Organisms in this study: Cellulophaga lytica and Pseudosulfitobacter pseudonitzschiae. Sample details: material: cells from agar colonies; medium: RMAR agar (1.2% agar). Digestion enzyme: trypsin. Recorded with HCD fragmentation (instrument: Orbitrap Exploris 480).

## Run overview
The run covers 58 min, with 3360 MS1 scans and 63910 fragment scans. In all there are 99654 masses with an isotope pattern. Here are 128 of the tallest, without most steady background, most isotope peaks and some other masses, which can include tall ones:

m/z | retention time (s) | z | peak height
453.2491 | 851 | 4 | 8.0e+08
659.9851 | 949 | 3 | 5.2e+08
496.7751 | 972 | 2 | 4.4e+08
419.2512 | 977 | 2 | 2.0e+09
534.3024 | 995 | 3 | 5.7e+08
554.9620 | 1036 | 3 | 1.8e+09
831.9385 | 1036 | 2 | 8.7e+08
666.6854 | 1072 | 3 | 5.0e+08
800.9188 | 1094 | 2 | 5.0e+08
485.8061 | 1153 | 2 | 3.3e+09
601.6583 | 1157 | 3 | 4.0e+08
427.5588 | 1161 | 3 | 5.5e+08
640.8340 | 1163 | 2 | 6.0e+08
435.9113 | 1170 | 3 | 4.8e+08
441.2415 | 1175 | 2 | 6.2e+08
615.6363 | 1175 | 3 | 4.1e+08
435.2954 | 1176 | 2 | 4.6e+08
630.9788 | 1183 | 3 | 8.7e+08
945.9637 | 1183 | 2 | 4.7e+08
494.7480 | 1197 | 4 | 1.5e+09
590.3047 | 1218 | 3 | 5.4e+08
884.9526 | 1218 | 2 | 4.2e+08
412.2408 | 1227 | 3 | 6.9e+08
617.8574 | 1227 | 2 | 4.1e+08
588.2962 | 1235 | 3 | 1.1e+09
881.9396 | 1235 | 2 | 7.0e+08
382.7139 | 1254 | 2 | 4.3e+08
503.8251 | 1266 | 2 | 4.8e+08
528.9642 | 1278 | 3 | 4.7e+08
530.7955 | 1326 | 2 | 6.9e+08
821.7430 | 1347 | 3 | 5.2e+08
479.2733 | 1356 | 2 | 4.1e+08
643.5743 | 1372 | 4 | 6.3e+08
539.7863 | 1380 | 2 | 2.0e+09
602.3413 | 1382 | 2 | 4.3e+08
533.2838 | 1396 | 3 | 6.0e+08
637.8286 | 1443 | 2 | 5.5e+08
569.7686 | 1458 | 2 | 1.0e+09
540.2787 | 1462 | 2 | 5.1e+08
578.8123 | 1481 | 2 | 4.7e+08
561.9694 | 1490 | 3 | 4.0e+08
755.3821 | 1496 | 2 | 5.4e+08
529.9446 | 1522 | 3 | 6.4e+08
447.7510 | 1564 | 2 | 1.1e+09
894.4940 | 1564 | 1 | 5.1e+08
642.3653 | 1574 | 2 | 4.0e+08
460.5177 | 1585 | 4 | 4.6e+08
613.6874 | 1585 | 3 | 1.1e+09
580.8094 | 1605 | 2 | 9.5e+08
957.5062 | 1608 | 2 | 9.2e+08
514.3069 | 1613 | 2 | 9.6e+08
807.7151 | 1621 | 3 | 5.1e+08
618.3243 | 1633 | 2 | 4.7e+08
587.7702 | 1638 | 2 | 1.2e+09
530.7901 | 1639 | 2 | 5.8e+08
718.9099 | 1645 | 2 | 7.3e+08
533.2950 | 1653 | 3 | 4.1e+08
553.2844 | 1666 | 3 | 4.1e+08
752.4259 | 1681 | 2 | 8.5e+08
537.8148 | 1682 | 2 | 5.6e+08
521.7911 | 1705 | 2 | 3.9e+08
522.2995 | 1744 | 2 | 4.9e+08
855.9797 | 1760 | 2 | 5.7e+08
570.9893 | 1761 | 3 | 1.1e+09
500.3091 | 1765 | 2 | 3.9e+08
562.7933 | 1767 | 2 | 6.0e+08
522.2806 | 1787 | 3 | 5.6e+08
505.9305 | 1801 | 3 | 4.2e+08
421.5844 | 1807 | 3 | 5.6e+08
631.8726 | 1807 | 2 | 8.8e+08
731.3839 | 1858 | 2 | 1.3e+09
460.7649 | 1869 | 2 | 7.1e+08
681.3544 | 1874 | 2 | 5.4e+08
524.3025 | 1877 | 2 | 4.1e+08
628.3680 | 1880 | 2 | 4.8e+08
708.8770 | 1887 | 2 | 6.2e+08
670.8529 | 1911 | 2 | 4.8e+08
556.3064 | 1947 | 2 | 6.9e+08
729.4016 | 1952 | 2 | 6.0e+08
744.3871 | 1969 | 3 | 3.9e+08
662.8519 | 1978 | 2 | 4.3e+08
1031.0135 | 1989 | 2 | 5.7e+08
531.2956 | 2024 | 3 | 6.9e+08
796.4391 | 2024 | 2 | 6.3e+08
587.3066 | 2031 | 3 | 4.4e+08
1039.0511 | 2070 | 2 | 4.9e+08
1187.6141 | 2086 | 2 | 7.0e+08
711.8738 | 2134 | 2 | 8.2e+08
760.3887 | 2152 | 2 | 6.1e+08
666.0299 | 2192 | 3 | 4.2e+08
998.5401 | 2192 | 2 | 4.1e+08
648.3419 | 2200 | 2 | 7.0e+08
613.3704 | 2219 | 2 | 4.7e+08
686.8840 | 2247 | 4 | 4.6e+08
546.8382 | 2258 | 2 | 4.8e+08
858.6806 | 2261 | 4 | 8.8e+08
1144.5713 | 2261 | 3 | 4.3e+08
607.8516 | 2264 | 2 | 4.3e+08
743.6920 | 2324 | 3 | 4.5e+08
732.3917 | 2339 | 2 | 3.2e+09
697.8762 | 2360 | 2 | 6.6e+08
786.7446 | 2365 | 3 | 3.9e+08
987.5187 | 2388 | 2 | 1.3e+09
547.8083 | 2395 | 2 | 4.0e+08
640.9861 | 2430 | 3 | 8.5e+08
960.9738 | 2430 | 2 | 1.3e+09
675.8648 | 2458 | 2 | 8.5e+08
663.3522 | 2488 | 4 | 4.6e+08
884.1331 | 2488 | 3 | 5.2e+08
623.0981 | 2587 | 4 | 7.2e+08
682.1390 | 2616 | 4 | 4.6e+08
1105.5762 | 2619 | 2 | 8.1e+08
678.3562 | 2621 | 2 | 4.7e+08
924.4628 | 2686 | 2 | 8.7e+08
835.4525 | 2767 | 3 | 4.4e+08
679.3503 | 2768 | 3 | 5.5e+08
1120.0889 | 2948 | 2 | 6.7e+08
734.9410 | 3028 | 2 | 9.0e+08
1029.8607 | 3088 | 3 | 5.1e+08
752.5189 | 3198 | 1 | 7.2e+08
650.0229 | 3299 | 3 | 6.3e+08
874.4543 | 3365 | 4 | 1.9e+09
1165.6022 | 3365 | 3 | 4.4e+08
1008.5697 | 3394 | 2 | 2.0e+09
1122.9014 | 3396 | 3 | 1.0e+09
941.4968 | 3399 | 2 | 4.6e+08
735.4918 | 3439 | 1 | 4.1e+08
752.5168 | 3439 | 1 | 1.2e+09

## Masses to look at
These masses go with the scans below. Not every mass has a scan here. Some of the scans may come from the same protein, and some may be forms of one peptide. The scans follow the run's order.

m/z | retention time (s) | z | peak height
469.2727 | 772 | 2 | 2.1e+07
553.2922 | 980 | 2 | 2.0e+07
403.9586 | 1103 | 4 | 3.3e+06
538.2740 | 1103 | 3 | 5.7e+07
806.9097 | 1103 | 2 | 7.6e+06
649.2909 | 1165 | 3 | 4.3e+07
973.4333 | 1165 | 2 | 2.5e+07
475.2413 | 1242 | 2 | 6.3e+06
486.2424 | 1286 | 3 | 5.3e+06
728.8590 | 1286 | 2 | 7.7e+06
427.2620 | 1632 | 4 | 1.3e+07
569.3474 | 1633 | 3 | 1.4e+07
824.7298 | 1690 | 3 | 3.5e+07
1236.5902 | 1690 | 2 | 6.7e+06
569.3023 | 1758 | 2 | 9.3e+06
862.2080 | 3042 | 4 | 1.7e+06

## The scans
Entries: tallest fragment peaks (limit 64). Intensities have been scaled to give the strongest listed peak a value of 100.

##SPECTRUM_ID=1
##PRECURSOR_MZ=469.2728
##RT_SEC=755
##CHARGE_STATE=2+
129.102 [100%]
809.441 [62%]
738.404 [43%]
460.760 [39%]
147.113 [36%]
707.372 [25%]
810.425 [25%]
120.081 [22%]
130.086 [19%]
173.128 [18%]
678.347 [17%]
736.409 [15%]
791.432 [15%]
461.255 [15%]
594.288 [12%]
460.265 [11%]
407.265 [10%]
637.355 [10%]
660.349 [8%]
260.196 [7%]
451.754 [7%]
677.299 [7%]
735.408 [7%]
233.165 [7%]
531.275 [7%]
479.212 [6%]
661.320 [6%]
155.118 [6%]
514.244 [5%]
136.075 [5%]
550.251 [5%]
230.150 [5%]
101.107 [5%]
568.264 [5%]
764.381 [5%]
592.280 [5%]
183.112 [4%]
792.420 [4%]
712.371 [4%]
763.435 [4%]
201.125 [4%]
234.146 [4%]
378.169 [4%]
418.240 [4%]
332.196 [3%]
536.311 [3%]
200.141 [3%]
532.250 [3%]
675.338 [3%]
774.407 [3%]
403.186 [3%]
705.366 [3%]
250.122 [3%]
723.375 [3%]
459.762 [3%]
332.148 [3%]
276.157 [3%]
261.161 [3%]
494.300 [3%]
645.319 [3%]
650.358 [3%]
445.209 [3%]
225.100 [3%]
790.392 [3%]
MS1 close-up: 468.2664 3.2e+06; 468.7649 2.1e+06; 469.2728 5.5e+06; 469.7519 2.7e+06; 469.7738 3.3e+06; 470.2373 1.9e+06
Suggested sequence: KATTEFIK
How sure: 0.99
Annotated peaks:
mz,ion
101.107,a1
120.081,Imm-F
129.102,y1-H2O
130.086,y1-NH3
147.113,y1
183.112,b2-NH3
200.141,b2
233.165,int(FI-CO)
260.196,y2
261.161,int(FI)
332.148,int(TTE)
378.169,int(TEF)
403.186,int(ATTE)
407.265,y3
460.265,p-H2O++
460.760,p-NH3++
479.212,int(TTEF)
531.275,b5
536.311,y4
637.355,y5
661.320,b6-NH3
678.347,b6
738.404,y6
763.435,a7
774.407,b7-NH3
791.432,b7
792.420,y7-NH3
809.441,y7

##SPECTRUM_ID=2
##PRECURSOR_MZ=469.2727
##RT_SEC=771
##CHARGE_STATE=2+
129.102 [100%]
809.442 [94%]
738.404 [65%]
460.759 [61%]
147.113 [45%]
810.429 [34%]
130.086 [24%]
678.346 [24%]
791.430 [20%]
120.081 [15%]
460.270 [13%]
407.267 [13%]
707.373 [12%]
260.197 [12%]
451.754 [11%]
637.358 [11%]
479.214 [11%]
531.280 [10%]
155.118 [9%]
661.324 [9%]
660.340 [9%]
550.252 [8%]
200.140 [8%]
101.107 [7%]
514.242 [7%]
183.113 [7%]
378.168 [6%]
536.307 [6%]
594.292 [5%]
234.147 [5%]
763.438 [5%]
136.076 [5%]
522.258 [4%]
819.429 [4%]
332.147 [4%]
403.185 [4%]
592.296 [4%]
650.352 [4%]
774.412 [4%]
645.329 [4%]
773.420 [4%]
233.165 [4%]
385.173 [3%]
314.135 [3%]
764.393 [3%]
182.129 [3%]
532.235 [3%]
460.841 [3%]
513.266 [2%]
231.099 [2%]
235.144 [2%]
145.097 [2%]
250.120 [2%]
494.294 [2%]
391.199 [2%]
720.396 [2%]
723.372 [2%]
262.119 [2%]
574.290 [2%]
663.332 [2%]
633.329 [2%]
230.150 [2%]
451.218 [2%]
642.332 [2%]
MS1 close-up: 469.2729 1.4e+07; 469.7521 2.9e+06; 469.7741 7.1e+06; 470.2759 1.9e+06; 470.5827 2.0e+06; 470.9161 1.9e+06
The same precursor as scan 1 and at about the same time. Recurring here: scan 1's b7, y1, y2, y3, y4, y5, y6 and y7.
Suggested sequence: KATTEFIK
How sure: 0.99
Annotated peaks:
mz,ion
101.107,a1
120.081,Imm-F
129.102,y1-H2O
130.086,y1-NH3
147.113,y1
182.129,b2-H2O
183.113,b2-NH3
200.140,b2
231.099,int(TE)
260.197,y2
314.135,int(TTE-H2O)
332.147,int(TTE)
378.168,int(TEF)
403.185,int(ATTE)
407.267,y3
460.270,p-H2O++
460.759,p-NH3++
479.214,int(TTEF)
513.266,b5-H2O
531.280,b5
536.307,y4
637.358,y5
650.352,a6
660.340,b6-H2O
661.324,b6-NH3
678.346,b6
720.396,y6-H2O
738.404,y6
763.438,a7
773.420,b7-H2O
774.412,b7-NH3
791.430,b7
809.442,y7

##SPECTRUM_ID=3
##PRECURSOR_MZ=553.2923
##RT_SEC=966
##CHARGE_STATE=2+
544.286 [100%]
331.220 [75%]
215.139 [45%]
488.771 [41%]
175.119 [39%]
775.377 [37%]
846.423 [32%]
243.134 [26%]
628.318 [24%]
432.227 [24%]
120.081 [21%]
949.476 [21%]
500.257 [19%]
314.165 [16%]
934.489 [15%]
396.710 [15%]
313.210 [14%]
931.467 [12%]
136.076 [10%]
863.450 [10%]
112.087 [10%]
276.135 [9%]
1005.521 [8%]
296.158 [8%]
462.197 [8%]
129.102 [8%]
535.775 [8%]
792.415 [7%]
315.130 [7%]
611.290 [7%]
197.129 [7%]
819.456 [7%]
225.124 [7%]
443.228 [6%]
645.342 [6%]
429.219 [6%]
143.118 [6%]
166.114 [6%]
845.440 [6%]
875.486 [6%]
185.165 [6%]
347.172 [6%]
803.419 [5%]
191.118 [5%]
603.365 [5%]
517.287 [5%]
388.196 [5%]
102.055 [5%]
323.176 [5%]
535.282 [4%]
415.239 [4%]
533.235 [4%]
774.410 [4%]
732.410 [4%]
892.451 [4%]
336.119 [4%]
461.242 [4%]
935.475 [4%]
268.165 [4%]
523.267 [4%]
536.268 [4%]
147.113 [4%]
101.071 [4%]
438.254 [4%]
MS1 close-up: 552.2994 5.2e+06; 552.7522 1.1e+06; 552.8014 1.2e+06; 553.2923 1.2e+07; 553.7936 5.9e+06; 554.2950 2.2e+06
Suggested sequence: ELAFQADRR
How sure: 0.99
Annotated peaks:
mz,ion
101.071,Imm-Q
102.055,a1
112.087,Imm-R-NH3
120.081,Imm-F
175.119,y1
215.139,a2
225.124,b2-H2O
243.134,b2
276.135,int(FQ)
296.158,b3-H2O
313.210,y2-H2O
315.130,int(QAD)
323.176,y5++
331.220,y2
347.172,int(AFQ)
388.196,y6-NH3++
396.710,y6++
429.219,y3-NH3
432.227,y7++
443.228,b4-H2O
461.242,b4
462.197,int(FQAD)
488.771,y8++
500.257,y4-NH3
517.287,y4
544.286,p-H2O++
628.318,y5-NH3
645.342,y5
774.410,y6-H2O
792.415,y6
845.440,y7-H2O
846.423,y7-NH3
863.450,y7
931.467,b8

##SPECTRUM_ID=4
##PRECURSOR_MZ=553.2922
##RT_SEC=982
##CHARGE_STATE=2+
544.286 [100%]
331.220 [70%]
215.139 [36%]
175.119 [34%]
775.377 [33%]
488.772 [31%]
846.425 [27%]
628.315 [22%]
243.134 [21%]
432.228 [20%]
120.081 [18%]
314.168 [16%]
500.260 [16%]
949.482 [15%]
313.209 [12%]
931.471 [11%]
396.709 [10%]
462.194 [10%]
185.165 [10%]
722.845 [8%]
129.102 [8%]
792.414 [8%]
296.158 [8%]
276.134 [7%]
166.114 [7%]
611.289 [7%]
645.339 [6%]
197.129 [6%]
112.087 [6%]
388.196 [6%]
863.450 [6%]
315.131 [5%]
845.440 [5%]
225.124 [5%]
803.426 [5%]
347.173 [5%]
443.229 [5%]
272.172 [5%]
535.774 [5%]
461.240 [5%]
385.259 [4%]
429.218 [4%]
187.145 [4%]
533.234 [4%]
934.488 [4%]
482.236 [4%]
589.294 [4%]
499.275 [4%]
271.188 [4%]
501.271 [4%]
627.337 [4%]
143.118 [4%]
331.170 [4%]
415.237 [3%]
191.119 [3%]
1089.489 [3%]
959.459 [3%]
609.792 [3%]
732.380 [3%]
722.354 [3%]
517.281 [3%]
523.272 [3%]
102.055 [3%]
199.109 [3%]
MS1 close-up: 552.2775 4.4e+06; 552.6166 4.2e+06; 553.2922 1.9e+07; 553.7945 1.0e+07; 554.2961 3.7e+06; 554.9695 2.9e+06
Same precursor as scan 3 and at about the same time. The peaks in common include that scan's y2, y4, y5, y6, y6++, y7, y7++ and y8++.
Suggested sequence: ELAFQADRR
How sure: 0.99
Annotated peaks:
mz,ion
102.055,a1
112.087,Imm-R-NH3
120.081,Imm-F
175.119,y1
215.139,a2
225.124,b2-H2O
243.134,b2
276.134,int(FQ)
296.158,b3-H2O
313.209,y2-H2O
314.168,b3
315.131,int(QAD)
331.220,y2
347.173,int(AFQ)
388.196,y6-NH3++
396.709,y6++
429.218,y3-NH3
432.228,y7++
443.229,b4-H2O
461.240,b4
488.772,y8++
499.275,y4-H2O
500.260,y4-NH3
517.281,y4
544.286,p-H2O++
589.294,b5
627.337,y5-H2O
628.315,y5-NH3
645.339,y5
775.377,b7
792.414,y6
845.440,y7-H2O
846.425,y7-NH3
863.450,y7
931.471,b8

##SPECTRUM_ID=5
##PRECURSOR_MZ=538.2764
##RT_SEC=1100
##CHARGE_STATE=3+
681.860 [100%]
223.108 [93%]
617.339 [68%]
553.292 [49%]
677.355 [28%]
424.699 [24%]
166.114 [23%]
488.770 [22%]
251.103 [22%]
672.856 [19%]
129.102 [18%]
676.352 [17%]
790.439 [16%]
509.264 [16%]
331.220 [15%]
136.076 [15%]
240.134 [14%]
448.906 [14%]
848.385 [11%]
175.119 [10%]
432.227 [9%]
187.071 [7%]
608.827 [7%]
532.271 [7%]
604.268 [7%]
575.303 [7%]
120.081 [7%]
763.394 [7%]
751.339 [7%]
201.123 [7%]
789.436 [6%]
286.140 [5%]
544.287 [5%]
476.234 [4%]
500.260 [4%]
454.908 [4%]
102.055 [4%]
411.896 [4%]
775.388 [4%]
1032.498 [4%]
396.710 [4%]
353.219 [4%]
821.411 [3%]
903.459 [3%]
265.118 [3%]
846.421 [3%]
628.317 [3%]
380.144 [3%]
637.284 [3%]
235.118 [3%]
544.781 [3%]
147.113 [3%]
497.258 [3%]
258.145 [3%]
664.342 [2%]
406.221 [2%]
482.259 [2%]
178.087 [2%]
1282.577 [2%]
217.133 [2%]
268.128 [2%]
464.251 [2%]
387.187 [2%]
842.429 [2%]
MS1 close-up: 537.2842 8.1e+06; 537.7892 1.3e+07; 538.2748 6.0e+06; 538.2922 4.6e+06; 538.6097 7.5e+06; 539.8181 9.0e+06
Compared with scan 3, the neutral mass is about 507.24 Da heavier. Recurring here: scan 3's y1, y2, y6++, y7++ and y8++.
Suggested sequence: SYEKELAFQADRR
How sure: 0.99
Annotated peaks:
mz,ion
102.055,Imm-E
120.081,Imm-F
136.076,Imm-Y
166.114,y2++
175.119,y1
223.108,a2
240.134,int(EK-H2O)
251.103,b2
258.145,int(EK)
331.220,y2
380.144,b3
387.187,int(EKE)
396.710,y6++
411.896,y10+++
432.227,y7++
454.908,y11+++
488.770,y8++
500.260,y4-NH3
509.264,y12+++
532.271,p-H2O+++
544.287,y9-H2O++
544.781,y9-NH3++
553.292,y9++
608.827,y10-NH3++
617.339,y10++
628.317,y5-NH3
637.284,b5
672.856,y11-H2O++
681.860,y11++
763.394,y12++
775.388,y6-NH3
821.411,b7
846.421,y7-NH3
Another precursor seems to contribute: EGVITVEEAK (2+), giving y1 147.113, b2 187.071, b3 286.140, y4 476.234, y5 575.303, y6 676.352, y7 789.436

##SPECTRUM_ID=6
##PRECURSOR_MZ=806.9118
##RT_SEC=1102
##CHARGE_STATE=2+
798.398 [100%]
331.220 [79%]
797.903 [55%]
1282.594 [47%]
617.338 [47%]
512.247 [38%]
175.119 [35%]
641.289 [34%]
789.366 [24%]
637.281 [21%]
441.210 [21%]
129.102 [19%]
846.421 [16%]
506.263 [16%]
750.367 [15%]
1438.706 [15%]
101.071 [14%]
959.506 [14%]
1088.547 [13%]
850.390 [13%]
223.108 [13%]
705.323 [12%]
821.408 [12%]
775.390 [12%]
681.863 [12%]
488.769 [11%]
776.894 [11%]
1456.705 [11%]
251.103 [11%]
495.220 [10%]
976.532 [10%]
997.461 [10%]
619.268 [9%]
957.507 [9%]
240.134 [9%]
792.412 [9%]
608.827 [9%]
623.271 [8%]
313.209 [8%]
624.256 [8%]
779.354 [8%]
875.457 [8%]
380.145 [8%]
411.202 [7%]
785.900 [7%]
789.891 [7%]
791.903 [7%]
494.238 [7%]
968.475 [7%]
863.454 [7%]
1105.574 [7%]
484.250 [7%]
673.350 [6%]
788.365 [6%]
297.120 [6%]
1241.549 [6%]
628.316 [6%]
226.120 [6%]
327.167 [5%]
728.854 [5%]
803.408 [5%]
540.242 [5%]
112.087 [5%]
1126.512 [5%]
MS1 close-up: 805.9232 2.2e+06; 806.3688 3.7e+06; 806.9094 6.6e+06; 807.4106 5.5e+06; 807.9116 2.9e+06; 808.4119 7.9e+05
The same neutral mass as scan 5, at another charge and at about the same time. The peaks in common include scan 5's b3, b5, b7, y1, y2, y8++, y10++ and y11++.
Suggested sequence: SYEKELAFQADRR
How sure: 0.99
Annotated peaks:
mz,ion
101.071,Imm-Q
112.087,Imm-R-NH3
175.119,y1
223.108,a2
251.103,b2
313.209,y2-H2O
331.220,y2
380.145,b3
411.202,b7++
488.769,y8++
608.827,y10-NH3++
617.338,y10++
619.268,b5-H2O
628.316,y5-NH3
637.281,b5
673.350,y11-NH3++
681.863,y11++
750.367,b6
775.390,y6-NH3
792.412,y6
797.903,p-H2O++
798.398,p-NH3++
821.408,b7
846.421,y7-NH3
863.454,y7
959.506,y8-NH3
968.475,b8
976.532,y8
1088.547,y9-NH3
1105.574,y9
1282.594,b11
1438.706,b12

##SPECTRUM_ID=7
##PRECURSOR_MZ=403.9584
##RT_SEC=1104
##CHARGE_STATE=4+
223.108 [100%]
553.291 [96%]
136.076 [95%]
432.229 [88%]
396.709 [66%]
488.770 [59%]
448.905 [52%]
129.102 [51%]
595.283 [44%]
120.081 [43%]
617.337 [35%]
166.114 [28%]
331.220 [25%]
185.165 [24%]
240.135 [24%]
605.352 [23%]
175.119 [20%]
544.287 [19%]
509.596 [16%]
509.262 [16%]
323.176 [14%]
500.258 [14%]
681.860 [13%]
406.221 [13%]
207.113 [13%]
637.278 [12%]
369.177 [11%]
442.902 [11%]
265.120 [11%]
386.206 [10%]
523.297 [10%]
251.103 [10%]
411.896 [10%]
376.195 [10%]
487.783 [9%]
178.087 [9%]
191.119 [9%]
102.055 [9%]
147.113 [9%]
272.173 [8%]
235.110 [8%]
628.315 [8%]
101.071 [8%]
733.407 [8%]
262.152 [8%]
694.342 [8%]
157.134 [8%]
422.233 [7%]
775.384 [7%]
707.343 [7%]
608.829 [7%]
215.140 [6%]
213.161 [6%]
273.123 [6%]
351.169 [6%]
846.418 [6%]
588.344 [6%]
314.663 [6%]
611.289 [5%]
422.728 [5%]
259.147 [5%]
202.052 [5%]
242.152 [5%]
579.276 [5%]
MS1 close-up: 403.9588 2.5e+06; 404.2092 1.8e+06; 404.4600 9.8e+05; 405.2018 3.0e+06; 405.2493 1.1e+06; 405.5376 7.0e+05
The same neutral mass as scan 5, in a different charge state and at about the same time. Shared peaks include that scan's y6++, y7++, y8++, y9++, y10++, y10+++, y11++ and y12+++.
Suggested sequence: SYEKELAFQADRR
How sure: 0.99
Annotated peaks:
mz,ion
101.071,Imm-Q
102.055,Imm-E
120.081,Imm-F
136.076,Imm-Y
166.114,y2++
175.119,y1
223.108,a2
251.103,b2
259.147,y4++
314.663,y5-NH3++
323.176,y5++
331.220,y2
396.709,y6++
411.896,y10+++
432.229,y7++
488.770,y8++
500.258,y4-NH3
509.262,y12+++
509.596,y12+++ M+1
544.287,y9-H2O++
553.291,y9++
608.829,y10-NH3++
617.337,y10++
628.315,y5-NH3
637.278,b5
681.860,y11++
775.384,y6-NH3
846.418,y7-NH3

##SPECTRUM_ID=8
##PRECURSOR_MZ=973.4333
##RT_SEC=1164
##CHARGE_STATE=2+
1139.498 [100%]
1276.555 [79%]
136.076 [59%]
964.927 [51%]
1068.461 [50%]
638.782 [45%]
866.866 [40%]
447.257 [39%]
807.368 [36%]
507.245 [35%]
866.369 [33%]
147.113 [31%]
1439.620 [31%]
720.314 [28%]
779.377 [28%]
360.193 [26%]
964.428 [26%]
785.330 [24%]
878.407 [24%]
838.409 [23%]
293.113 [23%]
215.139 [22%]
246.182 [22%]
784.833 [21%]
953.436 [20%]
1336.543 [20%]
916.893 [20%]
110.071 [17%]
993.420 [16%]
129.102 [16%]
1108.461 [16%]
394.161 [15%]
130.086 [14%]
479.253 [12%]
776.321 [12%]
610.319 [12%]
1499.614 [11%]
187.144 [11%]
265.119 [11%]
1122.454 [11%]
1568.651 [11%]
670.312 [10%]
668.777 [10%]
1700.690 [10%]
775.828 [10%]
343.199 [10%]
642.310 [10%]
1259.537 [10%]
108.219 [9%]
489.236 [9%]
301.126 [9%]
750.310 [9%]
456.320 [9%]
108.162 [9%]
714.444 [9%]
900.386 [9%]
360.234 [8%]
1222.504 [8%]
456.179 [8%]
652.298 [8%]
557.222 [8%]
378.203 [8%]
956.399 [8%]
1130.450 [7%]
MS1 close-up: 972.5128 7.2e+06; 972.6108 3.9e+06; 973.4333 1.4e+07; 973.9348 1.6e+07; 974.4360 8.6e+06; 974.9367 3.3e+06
Suggested sequence: LTYEYHADDNNYSNVK
How sure: 0.99
Annotated peaks:
mz,ion
110.071,Imm-H
129.102,y1-H2O
130.086,y1-NH3
136.076,Imm-Y
147.113,y1
187.144,a2
215.139,b2
246.182,y2
265.119,int(TY)
293.113,int(YE)
343.199,y3-NH3
360.193,b3-H2O
378.203,b3
394.161,int(TYE)
447.257,y4
456.179,int(YEY)
479.253,a4
489.236,b4-H2O
507.245,b4
557.222,int(TYEY)
610.319,y5
638.782,y11++
642.310,a5
652.298,b5-H2O
668.777,b11++
670.312,b5
720.314,y12++
750.310,b12++
775.828,y13-H2O++
776.321,y13-NH3++
779.377,a6
784.833,y13++
785.330,y13++ M+1
807.368,b6
838.409,y7
866.369,y14++
866.866,y14++ M+1
878.407,b7
900.386,b15++
916.893,y15++
953.436,y8
964.428,p-H2O++
964.927,p-NH3++
1068.461,y9
1108.461,b9
1139.498,y10
1222.504,b10
1259.537,y11-NH3
1276.555,y11
1336.543,b11
1439.620,y12
1499.614,b12
1568.651,y13
1700.690,b14

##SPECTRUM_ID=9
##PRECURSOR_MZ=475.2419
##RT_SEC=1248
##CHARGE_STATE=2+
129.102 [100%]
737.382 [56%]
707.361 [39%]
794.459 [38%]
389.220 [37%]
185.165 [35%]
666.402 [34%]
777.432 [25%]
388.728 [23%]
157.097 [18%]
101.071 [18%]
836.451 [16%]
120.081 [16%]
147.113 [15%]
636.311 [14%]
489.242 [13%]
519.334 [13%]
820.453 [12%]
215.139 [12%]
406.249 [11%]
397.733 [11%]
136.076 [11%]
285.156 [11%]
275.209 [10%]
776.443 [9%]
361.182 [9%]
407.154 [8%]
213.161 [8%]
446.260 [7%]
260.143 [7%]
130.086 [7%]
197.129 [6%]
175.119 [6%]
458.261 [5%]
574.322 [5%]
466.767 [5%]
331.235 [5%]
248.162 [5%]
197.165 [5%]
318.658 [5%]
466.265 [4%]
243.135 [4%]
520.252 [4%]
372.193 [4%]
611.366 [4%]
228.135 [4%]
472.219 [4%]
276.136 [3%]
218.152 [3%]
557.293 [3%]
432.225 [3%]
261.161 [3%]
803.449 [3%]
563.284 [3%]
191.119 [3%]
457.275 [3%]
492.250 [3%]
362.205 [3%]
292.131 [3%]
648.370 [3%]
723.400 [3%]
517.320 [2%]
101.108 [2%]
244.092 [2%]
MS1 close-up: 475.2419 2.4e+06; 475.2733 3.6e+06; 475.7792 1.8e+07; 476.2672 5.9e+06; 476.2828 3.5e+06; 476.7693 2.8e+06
Relative to scan 4, this peptide measures about 156.10 Da lighter. Recurring here: scan 4's b2 and y1. Shifted by that mass, divided by the ion's charge: scan 4's y4 to 361.182 (y3 here), y5 to 489.242 (y4 here), y6 to 636.311 (y5 here), y6++ to 318.658 (y5++ here).
Suggested sequence: ELAFQADR
How sure: 0.80
Alternatives: something unlisted (0.20)
Annotated peaks:
mz,ion
101.071,Imm-Q
120.081,Imm-F
175.119,y1
215.139,a2
243.135,b2
318.658,y5++
361.182,y3
472.219,y4-NH3
489.242,y4
636.311,y5
Another precursor seems to contribute: GVQFLMKK (2+), giving y1 147.113, b2 157.097, y2 275.209, b3 285.156, y3 406.249, b4 432.225, y4 519.334, y5 666.402, y6 794.459

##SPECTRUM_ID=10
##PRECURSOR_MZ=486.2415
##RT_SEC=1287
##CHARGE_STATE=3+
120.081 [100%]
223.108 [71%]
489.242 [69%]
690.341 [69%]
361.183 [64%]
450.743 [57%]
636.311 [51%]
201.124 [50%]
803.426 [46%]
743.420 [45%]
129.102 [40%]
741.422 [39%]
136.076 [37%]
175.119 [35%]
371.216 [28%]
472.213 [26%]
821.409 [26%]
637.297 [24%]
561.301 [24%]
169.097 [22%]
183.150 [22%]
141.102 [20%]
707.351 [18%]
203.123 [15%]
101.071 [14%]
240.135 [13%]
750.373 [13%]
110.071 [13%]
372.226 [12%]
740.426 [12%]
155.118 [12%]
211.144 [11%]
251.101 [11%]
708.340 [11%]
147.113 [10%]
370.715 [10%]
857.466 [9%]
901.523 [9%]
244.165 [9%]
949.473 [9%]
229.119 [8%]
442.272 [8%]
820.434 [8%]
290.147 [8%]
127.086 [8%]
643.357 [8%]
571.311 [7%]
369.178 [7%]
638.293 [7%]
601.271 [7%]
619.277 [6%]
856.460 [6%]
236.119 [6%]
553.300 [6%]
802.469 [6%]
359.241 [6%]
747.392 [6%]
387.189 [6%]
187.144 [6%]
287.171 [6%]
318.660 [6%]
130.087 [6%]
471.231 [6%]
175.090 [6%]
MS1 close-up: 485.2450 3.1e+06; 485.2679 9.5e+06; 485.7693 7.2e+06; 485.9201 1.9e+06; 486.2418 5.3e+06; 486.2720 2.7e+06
Relative to scan 7, the neutral mass is about 156.10 Da lighter. Recurring here: that scan's b2 and y1. Shifted by that mass, divided by the ion's charge: that scan's y6++ to 318.660 (y5++ here).
Suggested sequence: SYEKELAFQADR
How sure: 0.99
Annotated peaks:
mz,ion
101.071,Imm-Q
120.081,Imm-F
136.076,Imm-Y
175.119,y1
223.108,a2
236.119,y4-H2O++
251.101,b2
290.147,y2
318.660,y5++
361.183,y3
369.178,int(EKE-H2O)
387.189,int(EKE)
471.231,y4-H2O
472.213,y4-NH3
489.242,y4
619.277,b5-H2O
636.311,y5
707.351,y6
750.373,b6
820.434,y7
821.409,b7
949.473,y8

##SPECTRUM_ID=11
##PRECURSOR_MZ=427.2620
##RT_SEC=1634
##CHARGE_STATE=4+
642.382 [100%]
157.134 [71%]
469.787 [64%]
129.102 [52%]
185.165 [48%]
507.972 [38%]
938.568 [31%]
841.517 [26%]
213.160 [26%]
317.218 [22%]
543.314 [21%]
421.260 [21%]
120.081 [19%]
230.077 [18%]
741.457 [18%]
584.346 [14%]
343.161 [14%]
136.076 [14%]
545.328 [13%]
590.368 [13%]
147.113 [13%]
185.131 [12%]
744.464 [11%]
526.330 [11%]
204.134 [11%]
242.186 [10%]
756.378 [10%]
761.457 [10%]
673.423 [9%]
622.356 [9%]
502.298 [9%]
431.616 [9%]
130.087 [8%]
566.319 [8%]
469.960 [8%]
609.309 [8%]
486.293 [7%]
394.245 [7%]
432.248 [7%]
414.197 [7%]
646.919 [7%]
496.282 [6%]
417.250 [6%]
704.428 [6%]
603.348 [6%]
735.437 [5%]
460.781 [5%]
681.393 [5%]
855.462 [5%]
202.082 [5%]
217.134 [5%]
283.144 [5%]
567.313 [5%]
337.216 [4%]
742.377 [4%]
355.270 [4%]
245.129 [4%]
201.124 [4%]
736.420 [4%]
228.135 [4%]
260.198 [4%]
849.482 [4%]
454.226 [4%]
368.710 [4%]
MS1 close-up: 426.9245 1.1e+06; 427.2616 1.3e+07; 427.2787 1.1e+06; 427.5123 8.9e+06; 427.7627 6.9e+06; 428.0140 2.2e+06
Suggested sequence: AINDIKLPPAKLDIGK
How sure: 0.99
Annotated peaks:
mz,ion
129.102,y1-H2O
130.087,y1-NH3
147.113,y1
157.134,a2
185.131,b2
202.082,int(ND-CO)
204.134,y2
228.135,int(IN)
230.077,int(ND)
242.186,int(IK)
317.218,y3
337.216,y6++
343.161,int(IND)
355.270,int(IKL)
394.245,int(PPAK)
414.197,b4
421.260,y8++
431.616,y12+++
432.248,y4
460.781,y9-H2O++
469.787,y9++
469.960,y13+++
507.972,y14+++
526.330,y10++
545.328,y5
590.368,y11++
622.356,int(PPAKLD)
646.919,y12++
673.423,y6
704.428,y13++
744.464,y7
761.457,y14++
841.517,y8
938.568,y9

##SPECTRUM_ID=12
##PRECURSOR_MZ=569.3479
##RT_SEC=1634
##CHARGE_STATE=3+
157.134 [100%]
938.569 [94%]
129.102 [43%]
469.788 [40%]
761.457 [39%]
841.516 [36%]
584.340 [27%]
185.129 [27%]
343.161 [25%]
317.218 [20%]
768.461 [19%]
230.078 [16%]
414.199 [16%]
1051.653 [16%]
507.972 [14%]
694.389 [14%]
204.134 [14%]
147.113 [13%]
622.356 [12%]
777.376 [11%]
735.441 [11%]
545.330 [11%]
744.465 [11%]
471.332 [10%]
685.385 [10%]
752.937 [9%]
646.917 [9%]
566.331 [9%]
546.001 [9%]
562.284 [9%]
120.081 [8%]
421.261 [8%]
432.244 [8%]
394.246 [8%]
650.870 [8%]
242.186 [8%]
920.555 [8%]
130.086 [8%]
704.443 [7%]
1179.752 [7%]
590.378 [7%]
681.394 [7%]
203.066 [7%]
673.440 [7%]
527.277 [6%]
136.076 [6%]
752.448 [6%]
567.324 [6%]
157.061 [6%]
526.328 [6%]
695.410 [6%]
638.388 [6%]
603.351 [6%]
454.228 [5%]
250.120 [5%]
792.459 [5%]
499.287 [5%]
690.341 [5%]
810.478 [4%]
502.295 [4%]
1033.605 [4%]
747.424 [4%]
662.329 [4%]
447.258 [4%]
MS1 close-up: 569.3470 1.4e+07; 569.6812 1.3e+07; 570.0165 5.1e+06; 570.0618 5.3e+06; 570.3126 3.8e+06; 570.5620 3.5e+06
The same neutral mass as scan 11, in a different charge state and at about the same time. Shared peaks include that scan's y8++, y9, y9++, y10++, y11++, y12++, y14++ and y14+++.
Suggested sequence: AINDIKLPPAKLDIGK
How sure: 0.99
Annotated peaks:
mz,ion
129.102,y1-H2O
130.086,y1-NH3
147.113,y1
157.134,a2
185.129,b2
204.134,y2
230.078,int(ND)
242.186,int(IK)
317.218,y3
343.161,int(IND)
394.246,int(PPAK)
414.199,b4
421.261,y8++
432.244,y4
469.788,y9++
507.972,y14+++
526.328,y10++
545.330,y5
590.378,y11++
622.356,int(PPAKLD)
638.388,int(PAKLDI)
646.917,y12++
695.410,b13++
744.465,y7
752.448,y14-H2O++
752.937,y14-NH3++
761.457,y14++
768.461,b7
841.516,y8
920.555,y9-H2O
938.569,y9
1033.605,b10
1051.653,y10
1179.752,y11

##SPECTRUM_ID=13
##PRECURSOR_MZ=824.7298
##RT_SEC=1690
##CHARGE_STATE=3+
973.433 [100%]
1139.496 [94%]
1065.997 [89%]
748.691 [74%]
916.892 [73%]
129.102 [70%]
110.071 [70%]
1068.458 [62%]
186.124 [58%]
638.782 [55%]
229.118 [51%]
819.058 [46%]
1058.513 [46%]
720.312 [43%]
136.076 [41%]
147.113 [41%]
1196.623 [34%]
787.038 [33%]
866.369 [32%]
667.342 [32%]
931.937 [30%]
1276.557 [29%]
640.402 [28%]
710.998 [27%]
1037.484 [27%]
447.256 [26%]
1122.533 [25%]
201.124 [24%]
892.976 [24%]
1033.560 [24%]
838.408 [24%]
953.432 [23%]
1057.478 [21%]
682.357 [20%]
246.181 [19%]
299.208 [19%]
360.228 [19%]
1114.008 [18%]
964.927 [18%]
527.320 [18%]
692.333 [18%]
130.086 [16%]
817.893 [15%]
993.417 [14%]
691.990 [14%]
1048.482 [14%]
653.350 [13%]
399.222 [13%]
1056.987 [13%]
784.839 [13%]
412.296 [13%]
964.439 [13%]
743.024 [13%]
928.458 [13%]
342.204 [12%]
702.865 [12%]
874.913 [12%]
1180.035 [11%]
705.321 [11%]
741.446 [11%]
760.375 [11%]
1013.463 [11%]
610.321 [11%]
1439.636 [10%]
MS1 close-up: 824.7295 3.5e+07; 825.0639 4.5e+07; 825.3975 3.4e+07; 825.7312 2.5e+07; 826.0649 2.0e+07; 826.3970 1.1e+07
Relative to scan 8, the neutral mass is about 526.32 Da heavier. Shared peaks include scan 8's y10, y11, y11++, y12, y12++, y13++, y14++ and y15++. Shifted by that mass, divided by the ion's charge: scan 8's b2 to 741.446 (b7 here), b4 to 1033.560 (b9 here), b5 to 1196.623 (b10 here), b11++ to 931.937 (b16++ here), b12++ to 1013.463 (b17++ here).
Suggested sequence: LDIGKLTYEYHADDNNYSNVK
How sure: 0.99
Annotated peaks:
mz,ion
110.071,Imm-H
129.102,y1-H2O
130.086,y1-NH3
136.076,Imm-Y
147.113,y1
186.124,int(GK)
201.124,a2
229.118,b2
246.181,y2
299.208,int(IGK)
342.204,b3
360.228,y3
399.222,b4
412.296,int(IGKL)
447.256,y4
527.320,b5
610.321,y5
638.782,y11++
640.402,b6
667.342,b11++
702.865,b12++
710.998,y18+++
720.312,y12++
741.446,b7
748.691,y19+++
760.375,b13++
784.839,y13++
787.038,y20+++
817.893,b14++
819.058,p-NH3+++
838.408,y7
866.369,y14++
874.913,b15++
916.892,y15++
931.937,b16++
953.432,y8
964.439,y16-H2O++
964.927,y16-NH3++
973.433,y16++
1013.463,b17++
1033.560,b9
1037.484,y17++
1048.482,b18-NH3++
1056.987,b18++
1057.478,y18-NH3++
1065.997,y18++
1068.458,y9
1114.008,b19++
1122.533,y19++
1139.496,y10
1180.035,y20++
1196.623,b10
1276.557,y11
1439.636,y12

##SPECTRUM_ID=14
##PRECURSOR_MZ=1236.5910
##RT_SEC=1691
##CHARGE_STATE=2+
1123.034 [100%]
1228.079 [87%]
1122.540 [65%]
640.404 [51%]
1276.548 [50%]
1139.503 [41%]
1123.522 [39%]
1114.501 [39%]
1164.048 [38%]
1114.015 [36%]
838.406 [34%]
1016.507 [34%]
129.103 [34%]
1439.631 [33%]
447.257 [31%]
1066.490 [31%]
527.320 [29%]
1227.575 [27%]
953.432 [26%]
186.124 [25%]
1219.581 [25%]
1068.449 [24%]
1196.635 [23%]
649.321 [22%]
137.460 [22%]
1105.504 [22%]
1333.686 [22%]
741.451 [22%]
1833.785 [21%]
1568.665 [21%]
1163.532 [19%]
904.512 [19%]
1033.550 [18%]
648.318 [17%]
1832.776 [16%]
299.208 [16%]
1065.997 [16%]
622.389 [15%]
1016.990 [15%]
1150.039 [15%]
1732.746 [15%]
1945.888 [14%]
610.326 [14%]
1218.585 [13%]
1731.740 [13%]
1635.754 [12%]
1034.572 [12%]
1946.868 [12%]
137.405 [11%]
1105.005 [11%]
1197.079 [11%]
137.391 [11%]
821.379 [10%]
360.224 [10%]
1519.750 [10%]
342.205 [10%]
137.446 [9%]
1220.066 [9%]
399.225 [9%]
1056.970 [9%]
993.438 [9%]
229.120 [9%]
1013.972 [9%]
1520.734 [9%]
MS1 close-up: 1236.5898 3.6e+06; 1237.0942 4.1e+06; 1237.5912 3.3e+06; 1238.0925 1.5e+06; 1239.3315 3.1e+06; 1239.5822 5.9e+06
Same neutral mass as scan 13, at another charge and at about the same time. The peaks in common include scan 13's y7, y8, y9, y10, y11, y12, y18++ and y19++.
Suggested sequence: LDIGKLTYEYHADDNNYSNVK
How sure: 0.99
Annotated peaks:
mz,ion
129.103,y1-H2O
186.124,int(GK)
229.120,b2
299.208,int(IGK)
342.205,b3
360.224,y3
399.225,b4
447.257,y4
527.320,b5
610.326,y5
622.389,b6-H2O
640.404,b6
741.451,b7
821.379,y7-NH3
838.406,y7
904.512,b8
953.432,y8
1033.550,b9
1056.970,b18++
1065.997,y18++
1066.490,y18++ M+1
1068.449,y9
1105.005,b19-H2O++
1105.504,b19-NH3++
1114.015,b19++
1122.540,y19++
1123.034,y19++ M+1
1139.503,y10
1163.532,b20++
1196.635,b10
1227.575,p-H2O++
1228.079,p-NH3++
1276.548,y11
1333.686,b11
1439.631,y12
1519.750,b13
1568.665,y13
1731.740,y14
1732.746,y14 M+1
1832.776,y15
1833.785,y15 M+1
1945.888,y16

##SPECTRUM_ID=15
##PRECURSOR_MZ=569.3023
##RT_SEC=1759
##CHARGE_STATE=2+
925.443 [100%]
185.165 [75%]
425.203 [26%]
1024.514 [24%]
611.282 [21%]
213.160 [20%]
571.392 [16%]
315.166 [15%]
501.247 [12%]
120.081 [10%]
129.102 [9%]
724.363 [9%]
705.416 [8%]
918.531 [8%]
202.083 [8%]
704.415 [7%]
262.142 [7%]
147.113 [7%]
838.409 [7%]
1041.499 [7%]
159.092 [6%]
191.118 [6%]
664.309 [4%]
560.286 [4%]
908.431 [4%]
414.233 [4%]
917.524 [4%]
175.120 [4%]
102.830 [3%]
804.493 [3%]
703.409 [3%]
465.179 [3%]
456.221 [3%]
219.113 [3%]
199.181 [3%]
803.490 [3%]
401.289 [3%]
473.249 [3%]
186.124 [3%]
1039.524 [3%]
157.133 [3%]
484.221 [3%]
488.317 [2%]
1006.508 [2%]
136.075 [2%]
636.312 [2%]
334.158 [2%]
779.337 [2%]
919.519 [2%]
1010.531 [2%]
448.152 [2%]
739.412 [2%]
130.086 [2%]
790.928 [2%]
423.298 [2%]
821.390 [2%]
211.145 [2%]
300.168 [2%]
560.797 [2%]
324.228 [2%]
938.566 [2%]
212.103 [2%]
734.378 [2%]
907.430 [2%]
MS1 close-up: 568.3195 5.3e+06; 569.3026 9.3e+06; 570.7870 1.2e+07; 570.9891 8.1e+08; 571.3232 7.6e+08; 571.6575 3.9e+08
Suggested sequence: IVSNLWYDK
How sure: 0.99
Annotated peaks:
mz,ion
129.102,y1-H2O
130.086,y1-NH3
136.075,Imm-Y
147.113,y1
159.092,Imm-W
185.165,a2
202.083,int(SN)
213.160,b2
262.142,y2
300.168,int(LW)
315.166,int(SNL)
414.233,b4
425.203,y3
465.179,int(WYD)
501.247,int(SNLW)
611.282,y4
724.363,y5
821.390,y6-NH3
838.409,y6
907.430,y7-H2O
925.443,y7
1006.508,y8-H2O
1024.514,y8

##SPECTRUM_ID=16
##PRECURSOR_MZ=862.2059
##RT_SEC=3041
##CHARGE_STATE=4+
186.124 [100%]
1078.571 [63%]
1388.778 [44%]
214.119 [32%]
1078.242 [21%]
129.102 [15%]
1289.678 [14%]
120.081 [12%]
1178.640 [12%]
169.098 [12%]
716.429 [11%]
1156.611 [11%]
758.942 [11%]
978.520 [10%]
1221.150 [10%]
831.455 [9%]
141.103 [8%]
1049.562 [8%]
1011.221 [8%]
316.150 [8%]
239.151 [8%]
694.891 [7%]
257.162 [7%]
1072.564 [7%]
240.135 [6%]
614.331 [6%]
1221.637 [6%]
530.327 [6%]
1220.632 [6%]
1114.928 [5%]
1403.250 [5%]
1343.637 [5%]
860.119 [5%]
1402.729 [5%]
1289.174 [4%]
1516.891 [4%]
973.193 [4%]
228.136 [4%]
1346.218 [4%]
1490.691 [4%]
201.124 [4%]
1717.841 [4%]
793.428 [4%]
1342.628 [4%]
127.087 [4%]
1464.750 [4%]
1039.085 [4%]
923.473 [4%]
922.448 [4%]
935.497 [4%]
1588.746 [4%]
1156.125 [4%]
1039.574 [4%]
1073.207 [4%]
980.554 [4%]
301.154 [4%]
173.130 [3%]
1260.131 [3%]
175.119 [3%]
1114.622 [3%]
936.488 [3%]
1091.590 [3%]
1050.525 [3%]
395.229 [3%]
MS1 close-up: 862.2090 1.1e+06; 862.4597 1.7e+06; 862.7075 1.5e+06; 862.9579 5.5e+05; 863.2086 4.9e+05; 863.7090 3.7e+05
Suggested sequence: NVSDIINLHEYAGEFVQKPISIFDSVEILR
How sure: 0.99
Annotated peaks:
mz,ion
120.081,Imm-F
173.130,int(IS-CO)
175.119,y1
186.124,a2
201.124,int(IS)
214.119,b2
228.136,int(IN)
257.162,int(QK)
301.154,b3
316.150,int(SDI)
530.327,y4
694.891,y12++
716.429,y6
758.942,y13++
831.455,y7
935.497,y24+++
973.193,y25+++
978.520,y8
1039.085,y18++
1078.242,y28+++
1078.571,y28+++ M+1
1091.590,y9
1156.125,y20++
1178.640,y10
1220.632,y21++
1289.174,y22++
1388.778,y12
1402.729,y24++
1516.891,y13

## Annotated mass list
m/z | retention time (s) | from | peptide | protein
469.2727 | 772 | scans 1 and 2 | KATTEFIK | Glyceraldehyde-3-phosphate dehydrogenase, type I (F0REQ2)
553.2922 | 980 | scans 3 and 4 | ELAFQADRR | Glyceraldehyde-3-phosphate dehydrogenase, type I (F0REQ2)
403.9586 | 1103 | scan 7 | SYEKELAFQADRR | Glyceraldehyde-3-phosphate dehydrogenase, type I (F0REQ2)
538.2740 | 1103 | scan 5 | SYEKELAFQADRR | Glyceraldehyde-3-phosphate dehydrogenase, type I (F0REQ2)
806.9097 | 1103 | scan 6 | SYEKELAFQADRR | Glyceraldehyde-3-phosphate dehydrogenase, type I (F0REQ2)
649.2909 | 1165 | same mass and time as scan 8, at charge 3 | LTYEYHADDNNYSNVK | Glyceraldehyde-3-phosphate dehydrogenase, type I (F0REQ2)
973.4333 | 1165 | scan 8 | LTYEYHADDNNYSNVK | Glyceraldehyde-3-phosphate dehydrogenase, type I (F0REQ2)
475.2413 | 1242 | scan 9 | ELAFQADR (uncertain) | Glyceraldehyde-3-phosphate dehydrogenase, type I (F0REQ2), if the peptide is right
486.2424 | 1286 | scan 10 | SYEKELAFQADR | Glyceraldehyde-3-phosphate dehydrogenase, type I (F0REQ2)
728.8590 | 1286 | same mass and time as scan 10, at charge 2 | SYEKELAFQADR | Glyceraldehyde-3-phosphate dehydrogenase, type I (F0REQ2)
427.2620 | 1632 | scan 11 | AINDIKLPPAKLDIGK | Glyceraldehyde-3-phosphate dehydrogenase, type I (F0REQ2)
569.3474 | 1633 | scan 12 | AINDIKLPPAKLDIGK | Glyceraldehyde-3-phosphate dehydrogenase, type I (F0REQ2)
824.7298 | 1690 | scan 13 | LDIGKLTYEYHADDNNYSNVK | Glyceraldehyde-3-phosphate dehydrogenase, type I (F0REQ2)
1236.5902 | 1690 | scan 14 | LDIGKLTYEYHADDNNYSNVK | Glyceraldehyde-3-phosphate dehydrogenase, type I (F0REQ2)
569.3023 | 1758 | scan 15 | IVSNLWYDK | Glyceraldehyde-3-phosphate dehydrogenase, type I (F0REQ2)
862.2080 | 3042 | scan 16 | NVSDIINLHEYAGEFVQKPISIFDSVEILR | Glyceraldehyde-3-phosphate dehydrogenase, type I (F0REQ2)

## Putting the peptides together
- Scans 1, 2, 3, 4, 5, 6, 7, 8, 10, 11, 12, 13, 14, 15 and 16: 9 peptides of Glyceraldehyde-3-phosphate dehydrogenase, type I (Celly_0009, F0REQ2). These scans cover residues 6-35 and 50-111 of its 482 residues. Scan 9 may belong here too.